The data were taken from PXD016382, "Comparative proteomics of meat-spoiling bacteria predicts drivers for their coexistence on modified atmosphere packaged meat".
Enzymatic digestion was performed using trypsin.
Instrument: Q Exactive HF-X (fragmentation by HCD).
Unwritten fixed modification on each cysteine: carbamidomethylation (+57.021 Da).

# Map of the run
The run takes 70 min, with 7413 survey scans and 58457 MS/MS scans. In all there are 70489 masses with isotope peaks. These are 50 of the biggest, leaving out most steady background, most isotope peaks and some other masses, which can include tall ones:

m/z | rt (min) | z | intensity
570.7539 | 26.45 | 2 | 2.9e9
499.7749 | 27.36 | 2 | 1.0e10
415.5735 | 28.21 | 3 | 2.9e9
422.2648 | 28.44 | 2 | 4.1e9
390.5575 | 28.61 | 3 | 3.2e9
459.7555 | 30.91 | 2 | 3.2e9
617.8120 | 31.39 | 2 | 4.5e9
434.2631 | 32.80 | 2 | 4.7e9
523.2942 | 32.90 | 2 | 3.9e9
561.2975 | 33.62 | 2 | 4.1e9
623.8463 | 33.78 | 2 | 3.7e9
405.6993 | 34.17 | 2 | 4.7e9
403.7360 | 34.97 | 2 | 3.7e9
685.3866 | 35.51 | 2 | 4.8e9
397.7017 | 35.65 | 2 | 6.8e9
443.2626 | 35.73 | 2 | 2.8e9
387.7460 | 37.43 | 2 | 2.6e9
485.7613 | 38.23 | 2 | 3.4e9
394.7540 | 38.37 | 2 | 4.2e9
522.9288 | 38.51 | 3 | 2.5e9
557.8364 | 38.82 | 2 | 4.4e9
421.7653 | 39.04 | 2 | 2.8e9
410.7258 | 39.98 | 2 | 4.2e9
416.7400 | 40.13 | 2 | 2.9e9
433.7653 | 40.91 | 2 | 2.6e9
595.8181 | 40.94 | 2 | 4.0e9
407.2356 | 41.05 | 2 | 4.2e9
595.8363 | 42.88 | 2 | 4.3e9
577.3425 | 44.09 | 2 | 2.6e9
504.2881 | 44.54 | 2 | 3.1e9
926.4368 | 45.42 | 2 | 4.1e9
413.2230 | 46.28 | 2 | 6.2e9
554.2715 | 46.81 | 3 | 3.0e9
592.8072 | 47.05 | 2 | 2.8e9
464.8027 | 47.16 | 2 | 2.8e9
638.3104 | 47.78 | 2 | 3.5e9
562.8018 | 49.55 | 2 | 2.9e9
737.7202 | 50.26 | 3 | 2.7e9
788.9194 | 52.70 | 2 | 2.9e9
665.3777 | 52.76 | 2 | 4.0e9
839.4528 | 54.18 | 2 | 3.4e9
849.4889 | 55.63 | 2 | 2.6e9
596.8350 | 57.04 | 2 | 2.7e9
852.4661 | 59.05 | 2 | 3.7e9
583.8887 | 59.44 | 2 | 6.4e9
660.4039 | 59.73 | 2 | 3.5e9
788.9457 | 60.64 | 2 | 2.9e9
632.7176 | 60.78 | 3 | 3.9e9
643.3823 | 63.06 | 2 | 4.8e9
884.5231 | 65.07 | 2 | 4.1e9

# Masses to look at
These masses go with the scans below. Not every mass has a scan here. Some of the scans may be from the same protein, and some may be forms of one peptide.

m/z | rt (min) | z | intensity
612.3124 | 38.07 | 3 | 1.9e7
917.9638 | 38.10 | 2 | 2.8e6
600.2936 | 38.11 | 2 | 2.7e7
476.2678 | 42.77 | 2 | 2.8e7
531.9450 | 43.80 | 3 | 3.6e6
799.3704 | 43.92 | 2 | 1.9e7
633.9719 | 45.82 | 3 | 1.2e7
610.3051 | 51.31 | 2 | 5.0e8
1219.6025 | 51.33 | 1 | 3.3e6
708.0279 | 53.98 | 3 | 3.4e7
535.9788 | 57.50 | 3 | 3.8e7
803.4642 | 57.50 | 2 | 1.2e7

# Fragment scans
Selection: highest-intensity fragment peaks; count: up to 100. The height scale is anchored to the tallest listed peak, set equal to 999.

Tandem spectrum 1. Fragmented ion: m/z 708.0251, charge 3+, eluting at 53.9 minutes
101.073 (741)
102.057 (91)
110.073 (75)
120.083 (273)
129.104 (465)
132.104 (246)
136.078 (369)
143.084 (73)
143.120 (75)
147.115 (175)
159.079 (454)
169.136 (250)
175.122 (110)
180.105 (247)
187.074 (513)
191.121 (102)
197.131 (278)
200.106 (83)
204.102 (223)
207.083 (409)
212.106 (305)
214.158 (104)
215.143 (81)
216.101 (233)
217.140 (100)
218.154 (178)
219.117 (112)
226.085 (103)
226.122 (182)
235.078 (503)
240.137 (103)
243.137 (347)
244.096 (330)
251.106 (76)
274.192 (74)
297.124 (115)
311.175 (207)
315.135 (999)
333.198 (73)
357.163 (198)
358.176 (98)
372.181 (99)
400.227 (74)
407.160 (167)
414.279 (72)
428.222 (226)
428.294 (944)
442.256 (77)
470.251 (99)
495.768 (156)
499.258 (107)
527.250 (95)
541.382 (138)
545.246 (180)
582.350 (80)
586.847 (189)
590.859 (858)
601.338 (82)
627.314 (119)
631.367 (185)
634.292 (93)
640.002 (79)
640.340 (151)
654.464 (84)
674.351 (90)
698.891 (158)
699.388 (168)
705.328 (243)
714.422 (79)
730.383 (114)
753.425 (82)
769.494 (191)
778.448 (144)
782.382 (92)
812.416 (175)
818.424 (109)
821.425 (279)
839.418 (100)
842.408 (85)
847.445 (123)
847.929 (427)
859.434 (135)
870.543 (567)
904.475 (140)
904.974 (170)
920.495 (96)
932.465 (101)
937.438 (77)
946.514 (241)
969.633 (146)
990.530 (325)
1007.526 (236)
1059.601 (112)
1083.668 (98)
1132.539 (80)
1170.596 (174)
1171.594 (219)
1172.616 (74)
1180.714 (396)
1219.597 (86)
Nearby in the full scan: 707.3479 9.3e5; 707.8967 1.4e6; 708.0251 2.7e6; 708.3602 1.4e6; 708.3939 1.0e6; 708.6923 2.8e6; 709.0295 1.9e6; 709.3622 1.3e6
Fragment assignments:
| m/z | ion |
|---|---|
| 132.104 | y1 +I |
| 631.367 | y5 |
| 778.448 | y6 +F |
| 990.530 | y8 +PD |
| 495.768 | y8^2+ |
| 1219.597 | y10 +ND |
| 674.351 | y11^2+ +K |
| 812.416 | y13^2+ +FE |
| 847.929 | y14^2+ +A |
| 904.475 | y15^2+ +I |
| 187.074 | b2 +DA |
| 315.135 | b3 +Q |
| 428.222 | b4 +I |
| 499.258 | b5 +A |
| 1132.539 | b10 |
| 243.137 | y2-18 |
| 372.181 | y3-18 |
| 839.418 | y14-17^2+ |
| 297.124 | b3-18 |
| 159.079 | a2 |
| 400.227 | a4 |
| 358.176 | internal-KND |
| 730.383 | internal-PDFKLE |
| 101.073 | imm Q |
| 102.057 | imm E |
| 120.083 | imm F |
| 904.974 | y15^2+ isotope |
Top candidate: DAQIAFEKNDPDFKLEEI
Estimated confidence: confident, 99%
Probable co-eluting peptide: M[+15.9949]SPNVTDIIPIAK (2+), giving y1 147.115, y2 218.154, b2 235.078, y4 428.294, y5 541.382, b5 545.246, y6 654.464, y7 769.494, y8 870.543, y11 1180.714

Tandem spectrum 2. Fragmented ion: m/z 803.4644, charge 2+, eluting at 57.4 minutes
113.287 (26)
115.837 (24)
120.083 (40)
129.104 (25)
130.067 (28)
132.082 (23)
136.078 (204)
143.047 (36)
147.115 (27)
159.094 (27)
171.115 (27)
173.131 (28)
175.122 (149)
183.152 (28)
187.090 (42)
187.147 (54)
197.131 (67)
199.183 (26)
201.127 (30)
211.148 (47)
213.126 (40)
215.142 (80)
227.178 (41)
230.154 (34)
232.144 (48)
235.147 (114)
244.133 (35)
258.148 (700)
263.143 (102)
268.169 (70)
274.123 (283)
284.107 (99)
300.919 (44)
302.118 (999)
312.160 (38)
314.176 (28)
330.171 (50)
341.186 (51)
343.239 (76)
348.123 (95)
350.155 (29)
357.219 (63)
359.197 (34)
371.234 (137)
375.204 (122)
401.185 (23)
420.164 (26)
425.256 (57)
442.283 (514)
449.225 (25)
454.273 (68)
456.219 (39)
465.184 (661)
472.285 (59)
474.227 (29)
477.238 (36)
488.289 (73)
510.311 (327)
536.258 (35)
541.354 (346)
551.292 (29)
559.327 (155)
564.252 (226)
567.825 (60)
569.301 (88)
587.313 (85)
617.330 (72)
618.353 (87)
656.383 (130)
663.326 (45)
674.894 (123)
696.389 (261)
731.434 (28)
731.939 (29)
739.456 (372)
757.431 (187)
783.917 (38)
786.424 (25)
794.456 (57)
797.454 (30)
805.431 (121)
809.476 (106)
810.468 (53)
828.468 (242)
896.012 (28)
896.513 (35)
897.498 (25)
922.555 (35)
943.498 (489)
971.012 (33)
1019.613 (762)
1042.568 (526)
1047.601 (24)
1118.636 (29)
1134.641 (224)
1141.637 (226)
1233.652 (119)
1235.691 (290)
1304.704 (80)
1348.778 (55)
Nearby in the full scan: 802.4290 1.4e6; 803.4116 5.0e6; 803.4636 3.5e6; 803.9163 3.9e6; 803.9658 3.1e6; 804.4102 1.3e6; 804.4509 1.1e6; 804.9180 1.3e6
Fragment assignments:
| m/z | ion |
|---|---|
| 175.122 | y1 +R |
| 375.204 | y3 +AE |
| 488.289 | y4 +I |
| 559.327 | y5 +A |
| 696.389 | y6 +H |
| 809.476 | y7 +L |
| 922.555 | y8 +L |
| 1019.613 | y9 +P |
| 510.311 | y9^2+ |
| 1134.641 | y10 +D |
| 567.825 | y10^2+ |
| 1235.691 | y11 +T |
| 618.353 | y11^2+ |
| 1348.778 | y12 +L |
| 674.894 | y12^2+ |
| 731.434 | y13^2+ +L |
| 258.148 | b3 +SGL |
| 371.234 | b4 +L |
| 472.285 | b5 +T |
| 587.313 | b6 +D |
| 797.454 | b8 +PL |
| 1047.601 | b10 +LH |
| 1118.636 | b11 +A |
| 454.273 | b5-18 |
| 569.301 | b6-18 |
| 230.154 | a3 |
| 343.239 | a4 |
| 794.456 | precursor-18^2+ |
| 312.160 | internal-LTD-18 |
| 314.176 | internal-IAE |
| 330.171 | internal-LTD |
| 731.939 | y13^2+ isotope |
Top candidate: SGLLTDPLLHAIAER
Estimated confidence: confident, 99%
Probable co-eluting peptide: DWYVVDATDVPLGR (2+), giving y2 232.144, b2 302.118, y4 442.283, b3 465.184, y5 541.354, b4 564.252, y6 656.383, b5 663.326, y7 757.431, y8 828.468, y9 943.498, y10 1042.568, y11 1141.637, y12 1304.704

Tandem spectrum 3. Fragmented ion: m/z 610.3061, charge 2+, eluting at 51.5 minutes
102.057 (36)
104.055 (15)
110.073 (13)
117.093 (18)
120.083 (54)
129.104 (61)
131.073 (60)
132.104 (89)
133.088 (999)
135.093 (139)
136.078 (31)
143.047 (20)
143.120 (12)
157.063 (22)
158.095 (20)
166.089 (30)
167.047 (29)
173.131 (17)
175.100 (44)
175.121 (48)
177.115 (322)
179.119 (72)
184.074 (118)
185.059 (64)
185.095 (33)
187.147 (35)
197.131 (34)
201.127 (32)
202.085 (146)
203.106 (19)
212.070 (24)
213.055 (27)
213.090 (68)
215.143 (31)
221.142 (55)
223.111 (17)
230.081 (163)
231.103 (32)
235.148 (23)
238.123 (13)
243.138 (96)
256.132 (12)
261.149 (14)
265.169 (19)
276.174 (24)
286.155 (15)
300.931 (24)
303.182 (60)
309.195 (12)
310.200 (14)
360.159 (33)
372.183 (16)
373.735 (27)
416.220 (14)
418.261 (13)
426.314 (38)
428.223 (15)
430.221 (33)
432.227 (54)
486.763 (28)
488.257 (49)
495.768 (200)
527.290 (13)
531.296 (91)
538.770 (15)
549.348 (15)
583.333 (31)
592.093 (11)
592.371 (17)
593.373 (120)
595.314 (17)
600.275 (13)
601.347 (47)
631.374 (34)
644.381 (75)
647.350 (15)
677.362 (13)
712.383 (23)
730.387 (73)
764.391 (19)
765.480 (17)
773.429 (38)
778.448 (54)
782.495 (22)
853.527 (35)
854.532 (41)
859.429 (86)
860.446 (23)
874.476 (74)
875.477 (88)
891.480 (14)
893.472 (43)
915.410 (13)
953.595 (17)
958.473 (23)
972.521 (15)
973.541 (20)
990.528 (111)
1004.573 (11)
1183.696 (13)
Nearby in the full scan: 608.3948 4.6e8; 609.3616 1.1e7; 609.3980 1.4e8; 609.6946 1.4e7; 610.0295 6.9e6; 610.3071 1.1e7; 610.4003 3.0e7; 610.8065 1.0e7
Against scan 1, this peptide measures about 902.46 Da lighter. The peaks in common include that scan's y1, y5, y6, y8 and y8^2+. Moved by the same mass: that scan's b10 to 230.081 (b2 here).
Fragment assignments:
| m/z | ion |
|---|---|
| 132.104 | y1 +I |
| 261.149 | y2 +E |
| 631.374 | y5 +KLE |
| 778.448 | y6 +F |
| 893.472 | y7 +D |
| 990.528 | y8 +P |
| 495.768 | y8^2+ |
| 230.081 | b2 +ND |
| 243.138 | y2-18 |
| 372.183 | y3-18 |
| 972.521 | y8-18 |
| 486.763 | y8-18^2+ |
| 212.070 | b2-18 |
| 213.055 | b2-17 |
| 202.085 | a2 |
| 360.159 | internal-PDF |
| 488.257 | internal-PDFK |
| 601.347 | internal-PDFKL |
| 730.387 | internal-PDFKLE |
| 102.057 | imm E |
| 120.083 | imm F |
Top candidate: NDPDFKLEEI
Estimated confidence: confident, 99%
Probable co-eluting peptide: KLLAPGTTAVTELVEQR (3+), giving y1 175.121, y2 303.182, b4 426.314, y3 432.227, y4 531.296, y5 644.381, y6 773.429, b9 853.527, y7 874.476, y8 973.541

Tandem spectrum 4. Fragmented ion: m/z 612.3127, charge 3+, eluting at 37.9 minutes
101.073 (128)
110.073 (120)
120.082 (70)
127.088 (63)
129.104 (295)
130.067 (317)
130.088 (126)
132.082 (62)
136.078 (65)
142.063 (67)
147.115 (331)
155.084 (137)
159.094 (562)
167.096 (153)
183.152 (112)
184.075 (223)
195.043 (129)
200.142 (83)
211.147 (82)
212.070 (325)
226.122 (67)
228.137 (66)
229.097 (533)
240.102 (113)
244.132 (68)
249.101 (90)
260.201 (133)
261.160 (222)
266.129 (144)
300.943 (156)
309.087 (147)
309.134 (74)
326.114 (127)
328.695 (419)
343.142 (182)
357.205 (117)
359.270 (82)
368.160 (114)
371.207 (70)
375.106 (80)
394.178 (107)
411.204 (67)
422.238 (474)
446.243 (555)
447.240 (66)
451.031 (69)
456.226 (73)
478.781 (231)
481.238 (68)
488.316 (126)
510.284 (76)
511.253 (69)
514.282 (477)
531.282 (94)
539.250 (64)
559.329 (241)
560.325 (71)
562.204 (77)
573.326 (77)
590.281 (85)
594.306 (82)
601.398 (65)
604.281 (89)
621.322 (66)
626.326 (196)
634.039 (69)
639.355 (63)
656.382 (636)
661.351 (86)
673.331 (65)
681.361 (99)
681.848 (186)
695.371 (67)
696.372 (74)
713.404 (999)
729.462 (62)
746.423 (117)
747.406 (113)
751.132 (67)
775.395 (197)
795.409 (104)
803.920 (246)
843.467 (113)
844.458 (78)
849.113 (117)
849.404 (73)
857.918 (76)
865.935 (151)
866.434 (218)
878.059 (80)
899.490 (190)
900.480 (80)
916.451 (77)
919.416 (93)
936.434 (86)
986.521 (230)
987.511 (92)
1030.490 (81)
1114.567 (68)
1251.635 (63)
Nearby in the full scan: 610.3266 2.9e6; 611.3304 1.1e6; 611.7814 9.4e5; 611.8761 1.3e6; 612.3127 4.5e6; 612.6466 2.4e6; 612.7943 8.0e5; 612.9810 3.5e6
Fragment assignments:
| m/z | ion |
|---|---|
| 147.115 | y1 +K |
| 261.160 | y2 +N |
| 446.243 | y4 +GQ |
| 559.329 | y5 +L |
| 656.382 | y6 +P |
| 328.695 | y6^2+ |
| 713.404 | y7 +G |
| 357.205 | y7^2+ |
| 899.490 | y8 +W |
| 986.521 | y9 +S |
| 1251.635 | y11 +HQ |
| 626.326 | y11^2+ |
| 803.920 | y14^2+ +NIQ |
| 229.097 | b2 +NN |
| 343.142 | b3 +N |
| 456.226 | b4 +I |
| 849.404 | b7 +QHQ |
| 936.434 | b8 +S |
| 590.281 | b10^2+ +WG |
| 129.104 | y1-18 |
| 130.088 | y1-17 |
| 244.132 | y2-17 |
| 371.207 | y3-18 |
| 639.355 | y6-17 |
| 696.372 | y7-17 |
| 681.848 | y12-17^2+ |
| 795.409 | y14-17^2+ |
| 212.070 | b2-17 |
| 326.114 | b3-17 |
| 919.416 | b8-17 |
| 127.088 | internal-GP-28 |
| 155.084 | internal-GP |
| 183.152 | internal-PL-28 |
| 200.142 | internal-NI-28 |
| 211.147 | internal-PL |
| 228.137 | internal-NI |
| 266.129 | internal-QH |
| 101.073 | imm Q |
| 110.073 | imm H |
| 159.094 | imm W |
Top candidate: NNNIQHQSWGPLGQNK
Estimated confidence: confident, 99%

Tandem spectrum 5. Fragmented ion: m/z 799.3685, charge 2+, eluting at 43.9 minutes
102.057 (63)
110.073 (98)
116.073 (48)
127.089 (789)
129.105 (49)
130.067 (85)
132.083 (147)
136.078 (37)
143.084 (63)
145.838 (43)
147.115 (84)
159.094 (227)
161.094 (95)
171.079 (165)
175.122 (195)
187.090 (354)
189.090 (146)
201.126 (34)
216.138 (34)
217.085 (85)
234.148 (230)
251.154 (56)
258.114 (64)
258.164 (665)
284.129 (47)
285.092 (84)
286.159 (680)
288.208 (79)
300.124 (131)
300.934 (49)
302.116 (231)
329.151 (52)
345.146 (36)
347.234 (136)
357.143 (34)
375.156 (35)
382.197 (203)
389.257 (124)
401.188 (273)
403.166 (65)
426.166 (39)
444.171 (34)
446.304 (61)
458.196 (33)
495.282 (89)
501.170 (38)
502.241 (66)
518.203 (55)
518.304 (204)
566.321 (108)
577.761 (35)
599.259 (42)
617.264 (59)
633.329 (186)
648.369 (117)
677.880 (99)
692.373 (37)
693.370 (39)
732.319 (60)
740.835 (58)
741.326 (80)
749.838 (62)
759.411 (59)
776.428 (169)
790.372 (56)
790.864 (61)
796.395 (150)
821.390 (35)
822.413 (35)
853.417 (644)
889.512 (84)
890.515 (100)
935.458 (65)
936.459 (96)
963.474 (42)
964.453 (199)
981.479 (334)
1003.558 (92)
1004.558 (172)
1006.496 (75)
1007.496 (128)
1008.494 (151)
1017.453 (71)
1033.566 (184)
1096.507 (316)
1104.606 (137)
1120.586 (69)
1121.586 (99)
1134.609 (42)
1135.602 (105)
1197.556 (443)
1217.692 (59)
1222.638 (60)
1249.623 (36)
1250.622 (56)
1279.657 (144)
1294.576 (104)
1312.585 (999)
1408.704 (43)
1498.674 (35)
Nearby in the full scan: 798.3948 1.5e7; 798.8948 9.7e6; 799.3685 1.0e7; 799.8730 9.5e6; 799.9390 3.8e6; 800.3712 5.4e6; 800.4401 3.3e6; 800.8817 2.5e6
Fragment assignments:
| m/z | ion |
|---|---|
| 175.122 | y1 +R |
| 288.208 | y2 +L |
| 389.257 | y3 +T |
| 518.304 | y4 +E |
| 633.329 | y5 +D |
| 796.395 | y6 +Y |
| 853.417 | y7 +G |
| 981.479 | y8 +Q |
| 1096.507 | y9 +D |
| 1197.556 | y10 +T |
| 1312.585 | y11 +D |
| 1498.674 | y12 +W |
| 749.838 | y12^2+ |
| 286.159 | b2 +VW |
| 401.188 | b3 +D |
| 502.241 | b4 +T |
| 617.264 | b5 +D |
| 963.474 | y8-18 |
| 964.453 | y8-17 |
| 1294.576 | y11-18 |
| 740.835 | y12-18^2+ |
| 741.326 | y12-17^2+ |
| 599.259 | b5-18 |
| 258.164 | a2 |
| 790.372 | precursor-18^2+ |
| 790.864 | precursor-17^2+ |
| 189.090 | internal-DT-28 |
| 217.085 | internal-DT |
| 302.116 | internal-WD |
| 345.146 | internal-TDQ |
| 403.166 | internal-WDT |
| 102.057 | imm E |
| 136.078 | imm Y |
| 159.094 | imm W |
Top candidate: VWDTDQGYDETLR
Estimated confidence: probable, 90%
Probable co-eluting peptide: MIHLAPNTSSSIISK (2+), giving y1 147.115, y2 234.148, y3 347.234, b3 382.197, b4 495.282, b5 566.321, y10 1033.566, y11 1104.606, y12 1217.692

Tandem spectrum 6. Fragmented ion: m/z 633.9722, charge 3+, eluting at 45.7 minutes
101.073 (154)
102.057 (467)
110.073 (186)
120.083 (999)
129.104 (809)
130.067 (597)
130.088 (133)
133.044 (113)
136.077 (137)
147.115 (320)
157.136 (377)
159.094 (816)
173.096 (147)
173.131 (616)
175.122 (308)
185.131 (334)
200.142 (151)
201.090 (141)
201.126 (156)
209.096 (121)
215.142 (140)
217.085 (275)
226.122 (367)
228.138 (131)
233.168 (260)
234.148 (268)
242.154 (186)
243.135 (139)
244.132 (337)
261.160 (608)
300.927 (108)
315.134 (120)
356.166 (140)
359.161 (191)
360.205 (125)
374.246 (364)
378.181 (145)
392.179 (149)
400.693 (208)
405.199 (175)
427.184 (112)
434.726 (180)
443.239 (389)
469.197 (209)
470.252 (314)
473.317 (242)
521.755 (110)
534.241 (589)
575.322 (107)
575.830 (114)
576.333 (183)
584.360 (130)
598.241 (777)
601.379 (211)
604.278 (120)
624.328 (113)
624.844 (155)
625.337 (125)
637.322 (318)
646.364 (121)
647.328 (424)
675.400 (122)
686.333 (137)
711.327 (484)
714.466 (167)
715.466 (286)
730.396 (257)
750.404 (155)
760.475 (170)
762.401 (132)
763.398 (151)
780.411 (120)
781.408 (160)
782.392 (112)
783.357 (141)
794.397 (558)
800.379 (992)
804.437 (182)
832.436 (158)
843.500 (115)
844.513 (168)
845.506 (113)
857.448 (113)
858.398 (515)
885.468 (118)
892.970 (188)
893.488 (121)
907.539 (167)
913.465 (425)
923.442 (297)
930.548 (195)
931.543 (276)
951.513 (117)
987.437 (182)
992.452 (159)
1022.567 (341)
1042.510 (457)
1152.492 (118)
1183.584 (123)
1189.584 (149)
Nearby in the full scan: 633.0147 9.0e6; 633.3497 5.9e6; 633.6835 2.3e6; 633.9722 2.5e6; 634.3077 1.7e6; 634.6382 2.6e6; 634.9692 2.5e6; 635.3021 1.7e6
Fragment assignments:
| m/z | ion |
|---|---|
| 175.122 | y1 +R |
| 469.197 | y3 +M[+15.9949]M[+15.9949] |
| 598.241 | y4 +E |
| 711.327 | y5 +I |
| 356.166 | y5^2+ |
| 858.398 | y6 +F |
| 987.437 | y7 +E |
| 215.142 | b2 +LT |
| 686.333 | b6 |
| 800.379 | b7 +N |
| 400.693 | b7^2+ |
| 913.465 | b8 +I |
| 1042.510 | b9 +E |
| 521.755 | b9^2+ |
| 1189.584 | b10 +F |
| 405.199 | y3-64 |
| 534.241 | y4-64 |
| 647.328 | y5-64 |
| 794.397 | y6-64 |
| 923.442 | y7-64 |
| 783.357 | b7-17 |
| 392.179 | b7-17^2+ |
| 885.468 | a8 |
| 102.057 | imm E |
| 110.073 | imm H |
| 120.083 | imm F |
| 136.077 | imm Y |
Top candidate: LTNHGYNIEFIEM[+15.9949]M[+15.9949]R
Estimated confidence: confident, 99%

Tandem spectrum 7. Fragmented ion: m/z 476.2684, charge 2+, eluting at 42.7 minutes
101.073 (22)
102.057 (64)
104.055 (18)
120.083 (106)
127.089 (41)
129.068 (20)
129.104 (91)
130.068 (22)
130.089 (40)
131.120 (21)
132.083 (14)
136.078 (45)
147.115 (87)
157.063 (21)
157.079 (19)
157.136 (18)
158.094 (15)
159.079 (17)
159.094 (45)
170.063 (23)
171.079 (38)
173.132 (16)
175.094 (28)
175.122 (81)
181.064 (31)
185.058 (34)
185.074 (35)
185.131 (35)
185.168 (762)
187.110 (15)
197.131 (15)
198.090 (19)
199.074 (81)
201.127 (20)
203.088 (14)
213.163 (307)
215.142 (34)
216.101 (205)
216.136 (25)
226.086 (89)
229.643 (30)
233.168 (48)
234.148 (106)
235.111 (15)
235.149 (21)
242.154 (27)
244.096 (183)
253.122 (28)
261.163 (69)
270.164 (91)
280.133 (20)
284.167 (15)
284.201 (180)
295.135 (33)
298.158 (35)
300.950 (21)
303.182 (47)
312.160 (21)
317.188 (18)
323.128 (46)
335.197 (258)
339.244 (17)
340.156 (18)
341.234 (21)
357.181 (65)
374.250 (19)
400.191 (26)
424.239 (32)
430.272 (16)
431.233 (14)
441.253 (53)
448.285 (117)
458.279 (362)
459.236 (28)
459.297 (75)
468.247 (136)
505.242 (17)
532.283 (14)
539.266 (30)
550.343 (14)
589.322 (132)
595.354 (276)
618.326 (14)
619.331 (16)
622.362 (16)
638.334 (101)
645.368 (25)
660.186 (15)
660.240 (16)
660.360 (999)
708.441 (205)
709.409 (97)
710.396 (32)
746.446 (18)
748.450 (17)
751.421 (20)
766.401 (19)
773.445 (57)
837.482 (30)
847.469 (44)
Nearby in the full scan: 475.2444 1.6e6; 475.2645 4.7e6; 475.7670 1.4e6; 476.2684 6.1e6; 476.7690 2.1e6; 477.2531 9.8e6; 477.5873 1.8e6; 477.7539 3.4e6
Fragment assignments:
| m/z | ion |
|---|---|
| 147.115 | y1 +K |
| 234.148 | y2 +S |
| 335.197 | y3 +T |
| 448.285 | y4 +I |
| 595.354 | y5 +F |
| 708.441 | y6 +L |
| 837.482 | y7 +E |
| 244.096 | b2 +NE |
| 357.181 | b3 +L |
| 129.104 | y1-18 |
| 130.089 | y1-17 |
| 216.136 | y2-18 |
| 317.188 | y3-18 |
| 430.272 | y4-18 |
| 226.086 | b2-18 |
| 340.156 | b3-17 |
| 216.101 | a2 |
| 374.250 | internal-LFI |
| 102.057 | imm E |
| 120.083 | imm F |
Top candidate: NELFITSK
Estimated confidence: confident, 99%

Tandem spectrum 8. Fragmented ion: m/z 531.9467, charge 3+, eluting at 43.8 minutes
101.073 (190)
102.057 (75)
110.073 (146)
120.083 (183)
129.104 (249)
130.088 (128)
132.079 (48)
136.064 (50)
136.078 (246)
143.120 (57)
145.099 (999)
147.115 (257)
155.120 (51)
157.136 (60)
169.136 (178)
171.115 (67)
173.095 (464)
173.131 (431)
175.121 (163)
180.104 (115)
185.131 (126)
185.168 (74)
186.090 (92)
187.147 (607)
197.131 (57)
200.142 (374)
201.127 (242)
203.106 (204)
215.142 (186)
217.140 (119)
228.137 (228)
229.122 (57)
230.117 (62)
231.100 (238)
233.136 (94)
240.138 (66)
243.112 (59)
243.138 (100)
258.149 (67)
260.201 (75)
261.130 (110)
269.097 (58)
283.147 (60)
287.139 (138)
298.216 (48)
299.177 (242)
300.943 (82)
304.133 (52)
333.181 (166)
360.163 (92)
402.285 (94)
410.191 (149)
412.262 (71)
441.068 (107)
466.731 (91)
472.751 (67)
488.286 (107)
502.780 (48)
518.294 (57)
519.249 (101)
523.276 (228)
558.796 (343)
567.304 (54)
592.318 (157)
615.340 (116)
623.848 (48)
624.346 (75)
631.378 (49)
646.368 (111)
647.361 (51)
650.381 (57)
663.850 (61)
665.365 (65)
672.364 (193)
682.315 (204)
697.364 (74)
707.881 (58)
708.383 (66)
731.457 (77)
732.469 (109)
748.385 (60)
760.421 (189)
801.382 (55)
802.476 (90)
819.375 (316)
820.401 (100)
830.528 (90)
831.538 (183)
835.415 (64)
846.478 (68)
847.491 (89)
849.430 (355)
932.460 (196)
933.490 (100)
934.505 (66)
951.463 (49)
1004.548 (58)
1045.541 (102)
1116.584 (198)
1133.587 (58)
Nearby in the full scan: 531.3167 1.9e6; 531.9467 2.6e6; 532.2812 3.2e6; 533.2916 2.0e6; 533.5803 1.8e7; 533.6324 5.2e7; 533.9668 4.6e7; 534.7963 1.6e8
Fragment assignments:
| m/z | ion |
|---|---|
| 147.115 | y1 +K |
| 402.285 | y3 +VR |
| 646.368 | y5 +ED |
| 846.478 | y7 +SI |
| 1004.548 | y9 +AS |
| 502.780 | y9^2+ |
| 1133.587 | y10 +E |
| 567.304 | y10^2+ |
| 623.848 | y11^2+ +I |
| 697.364 | y12^2+ +M[+15.9949] |
| 201.127 | b2 +SL |
| 835.415 | b8 |
| 129.104 | y1-18 |
| 130.088 | y1-17 |
| 1116.584 | y10-17 |
| 558.796 | y10-17^2+ |
| 615.340 | y11-17^2+ |
| 665.365 | y12-64^2+ |
| 173.131 | a2 |
| 102.057 | imm E |
Top candidate: SLM[+15.9949]IEASSIEDVRK
Estimated confidence: probable, 90%

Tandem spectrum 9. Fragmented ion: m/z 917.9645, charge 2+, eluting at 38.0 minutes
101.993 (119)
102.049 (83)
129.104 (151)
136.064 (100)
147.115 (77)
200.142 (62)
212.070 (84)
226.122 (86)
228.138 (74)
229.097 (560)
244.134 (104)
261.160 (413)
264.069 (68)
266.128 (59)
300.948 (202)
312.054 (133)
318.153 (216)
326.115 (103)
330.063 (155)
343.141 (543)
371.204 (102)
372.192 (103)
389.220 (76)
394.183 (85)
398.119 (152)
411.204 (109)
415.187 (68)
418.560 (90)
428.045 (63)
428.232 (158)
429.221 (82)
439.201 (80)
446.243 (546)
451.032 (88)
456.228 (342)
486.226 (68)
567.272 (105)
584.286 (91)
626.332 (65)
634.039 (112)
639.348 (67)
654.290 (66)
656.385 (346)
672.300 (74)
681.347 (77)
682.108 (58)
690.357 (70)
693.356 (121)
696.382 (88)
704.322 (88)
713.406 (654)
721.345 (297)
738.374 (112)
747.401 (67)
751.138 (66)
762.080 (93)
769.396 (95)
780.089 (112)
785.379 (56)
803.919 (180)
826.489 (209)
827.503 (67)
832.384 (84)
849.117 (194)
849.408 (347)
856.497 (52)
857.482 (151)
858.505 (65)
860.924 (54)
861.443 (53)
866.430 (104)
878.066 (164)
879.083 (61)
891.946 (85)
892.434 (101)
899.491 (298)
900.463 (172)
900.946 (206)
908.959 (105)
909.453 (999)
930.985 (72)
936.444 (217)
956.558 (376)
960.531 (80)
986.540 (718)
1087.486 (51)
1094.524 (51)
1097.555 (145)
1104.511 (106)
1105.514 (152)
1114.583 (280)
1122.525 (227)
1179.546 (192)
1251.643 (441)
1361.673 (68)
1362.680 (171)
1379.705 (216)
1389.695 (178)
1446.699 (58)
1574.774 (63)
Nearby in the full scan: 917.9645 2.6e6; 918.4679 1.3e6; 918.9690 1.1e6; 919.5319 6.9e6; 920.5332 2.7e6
Same neutral mass as scan 4, at another charge and at about the same time. The peaks in common include scan 4's y1, y2, y4, y6, y7, y8, y11 and y14^2+.
Fragment assignments:
| m/z | ion |
|---|---|
| 147.115 | y1 +K |
| 261.160 | y2 +N |
| 389.220 | y3 +Q |
| 446.243 | y4 +G |
| 656.385 | y6 +PL |
| 713.406 | y7 +G |
| 899.491 | y8 +W |
| 1114.583 | y10 +QS |
| 1251.643 | y11 +H |
| 1379.705 | y12 +Q |
| 690.357 | y12^2+ |
| 803.919 | y14^2+ +NI |
| 229.097 | b2 +NN |
| 343.141 | b3 +N |
| 456.228 | b4 +I |
| 584.286 | b5 +Q |
| 721.345 | b6 +H |
| 849.408 | b7 +Q |
| 936.444 | b8 +S |
| 1122.525 | b9 +W |
| 1179.546 | b10 +G |
| 1389.695 | b12 +PL |
| 1446.699 | b13 +G |
| 1574.774 | b14 +Q |
| 129.104 | y1-18 |
| 244.134 | y2-17 |
| 372.192 | y3-17 |
| 428.232 | y4-18 |
| 696.382 | y7-17 |
| 1097.555 | y10-17 |
| 1362.680 | y12-17 |
| 681.347 | y12-18^2+ |
| 212.070 | b2-17 |
| 326.115 | b3-17 |
| 439.201 | b4-17 |
| 704.322 | b6-17 |
| 832.384 | b7-17 |
| 1104.511 | b9-18 |
| 693.356 | a6 |
| 1094.524 | a9 |
| 908.959 | precursor-18^2+ |
| 909.453 | precursor-17^2+ |
| 200.142 | internal-NI-28 |
| 228.138 | internal-NI |
| 266.128 | internal-QH |
Top candidate: NNNIQHQSWGPLGQNK
Estimated confidence: confident, 99%

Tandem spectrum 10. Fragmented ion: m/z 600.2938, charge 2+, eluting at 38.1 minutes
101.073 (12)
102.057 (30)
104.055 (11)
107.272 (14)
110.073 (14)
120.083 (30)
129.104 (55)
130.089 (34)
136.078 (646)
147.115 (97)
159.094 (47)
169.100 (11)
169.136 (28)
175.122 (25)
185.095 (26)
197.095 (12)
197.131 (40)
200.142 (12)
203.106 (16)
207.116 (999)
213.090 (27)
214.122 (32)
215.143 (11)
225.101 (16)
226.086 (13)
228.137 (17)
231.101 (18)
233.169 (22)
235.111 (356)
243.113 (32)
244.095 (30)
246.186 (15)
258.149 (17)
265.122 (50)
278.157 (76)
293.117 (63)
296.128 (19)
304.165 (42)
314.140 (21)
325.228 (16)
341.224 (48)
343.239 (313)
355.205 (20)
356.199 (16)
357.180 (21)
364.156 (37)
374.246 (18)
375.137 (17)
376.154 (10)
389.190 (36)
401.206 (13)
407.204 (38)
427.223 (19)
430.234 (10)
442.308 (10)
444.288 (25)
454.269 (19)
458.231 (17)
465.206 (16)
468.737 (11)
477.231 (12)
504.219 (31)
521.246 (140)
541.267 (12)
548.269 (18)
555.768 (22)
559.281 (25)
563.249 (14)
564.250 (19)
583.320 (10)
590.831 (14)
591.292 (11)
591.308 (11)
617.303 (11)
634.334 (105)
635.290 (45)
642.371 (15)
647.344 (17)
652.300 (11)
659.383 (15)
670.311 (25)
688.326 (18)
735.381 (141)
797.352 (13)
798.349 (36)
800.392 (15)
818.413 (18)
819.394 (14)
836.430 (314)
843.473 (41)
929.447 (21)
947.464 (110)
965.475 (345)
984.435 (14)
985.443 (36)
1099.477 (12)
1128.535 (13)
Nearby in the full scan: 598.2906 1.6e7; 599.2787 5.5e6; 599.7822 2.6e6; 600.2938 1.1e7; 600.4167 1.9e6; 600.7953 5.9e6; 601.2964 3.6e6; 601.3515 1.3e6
Fragment assignments:
| m/z | ion |
|---|---|
| 147.115 | y1 +K |
| 278.157 | y2 +M |
| 407.204 | y3 +E |
| 521.246 | y4 +N |
| 634.334 | y5 +L |
| 735.381 | y6 +T |
| 836.430 | y7 +T |
| 965.475 | y8 +E |
| 1128.535 | y9 +Y |
| 235.111 | b2 +AY |
| 364.156 | b3 +E |
| 465.206 | b4 +T |
| 129.104 | y1-18 |
| 130.089 | y1-17 |
| 389.190 | y3-18 |
| 504.219 | y4-17 |
| 617.303 | y5-17 |
| 818.413 | y7-18 |
| 947.464 | y8-18 |
| 555.768 | y9-18^2+ |
| 207.116 | a2 |
| 591.292 | precursor-18^2+ |
| 185.095 | internal-TT-18 |
| 197.131 | internal-TL-18 |
| 200.142 | internal-LN-28 |
| 203.106 | internal-TT |
| 213.090 | internal-ET-18 |
| 215.143 | internal-TL |
| 226.086 | internal-NE-18 |
| 228.137 | internal-LN |
| 231.101 | internal-ET |
| 244.095 | internal-NE |
| 265.122 | internal-YE-28 |
| 293.117 | internal-YE |
| 357.180 | internal-LNE |
| 375.137 | internal-NEM |
| 430.234 | internal-TTLN |
| 458.231 | internal-TLNE |
| 102.057 | imm E |
| 104.055 | imm M |
| 136.078 | imm Y |
Top candidate: AYETTLNEMK
Estimated confidence: confident, 99%

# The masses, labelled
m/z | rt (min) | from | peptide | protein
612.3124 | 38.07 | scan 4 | NNNIQHQSWGPLGQNK | ytbE
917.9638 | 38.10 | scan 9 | NNNIQHQSWGPLGQNK | ytbE
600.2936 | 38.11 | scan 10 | AYETTLNEMK | ytbE
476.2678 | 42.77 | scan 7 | NELFITSK | ytbE
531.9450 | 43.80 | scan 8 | SLM[+15.9949]IEASSIEDVRK | rnpZA
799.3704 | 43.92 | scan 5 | VWDTDQGYDETLR | ytbE
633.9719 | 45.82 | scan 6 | LTNHGYNIEFIEM[+15.9949]M[+15.9949]R | rnpZA
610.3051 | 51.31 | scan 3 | NDPDFKLEEI | rnpZA
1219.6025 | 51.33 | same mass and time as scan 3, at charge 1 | NDPDFKLEEI | rnpZA
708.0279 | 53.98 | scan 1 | DAQIAFEKNDPDFKLEEI | rnpZA
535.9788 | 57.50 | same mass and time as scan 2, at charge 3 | SGLLTDPLLHAIAER | ytbE
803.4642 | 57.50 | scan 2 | SGLLTDPLLHAIAER | ytbE

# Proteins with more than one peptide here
- Scans 1, 3, 6 and 8: 4 peptides of DNA-directed RNA polymerase subunit epsilon (rnpZA, A0A1D2KQ32). These scans cover residues 22-35 and 37-69 of its 69 residues.
- Scans 2, 4, 5, 7, 9 and 10: 5 peptides of Aldo/keto reductase (ytbE, A0A1D2LK16). These scans cover residues 68-98 and 177-207 of its 275 residues.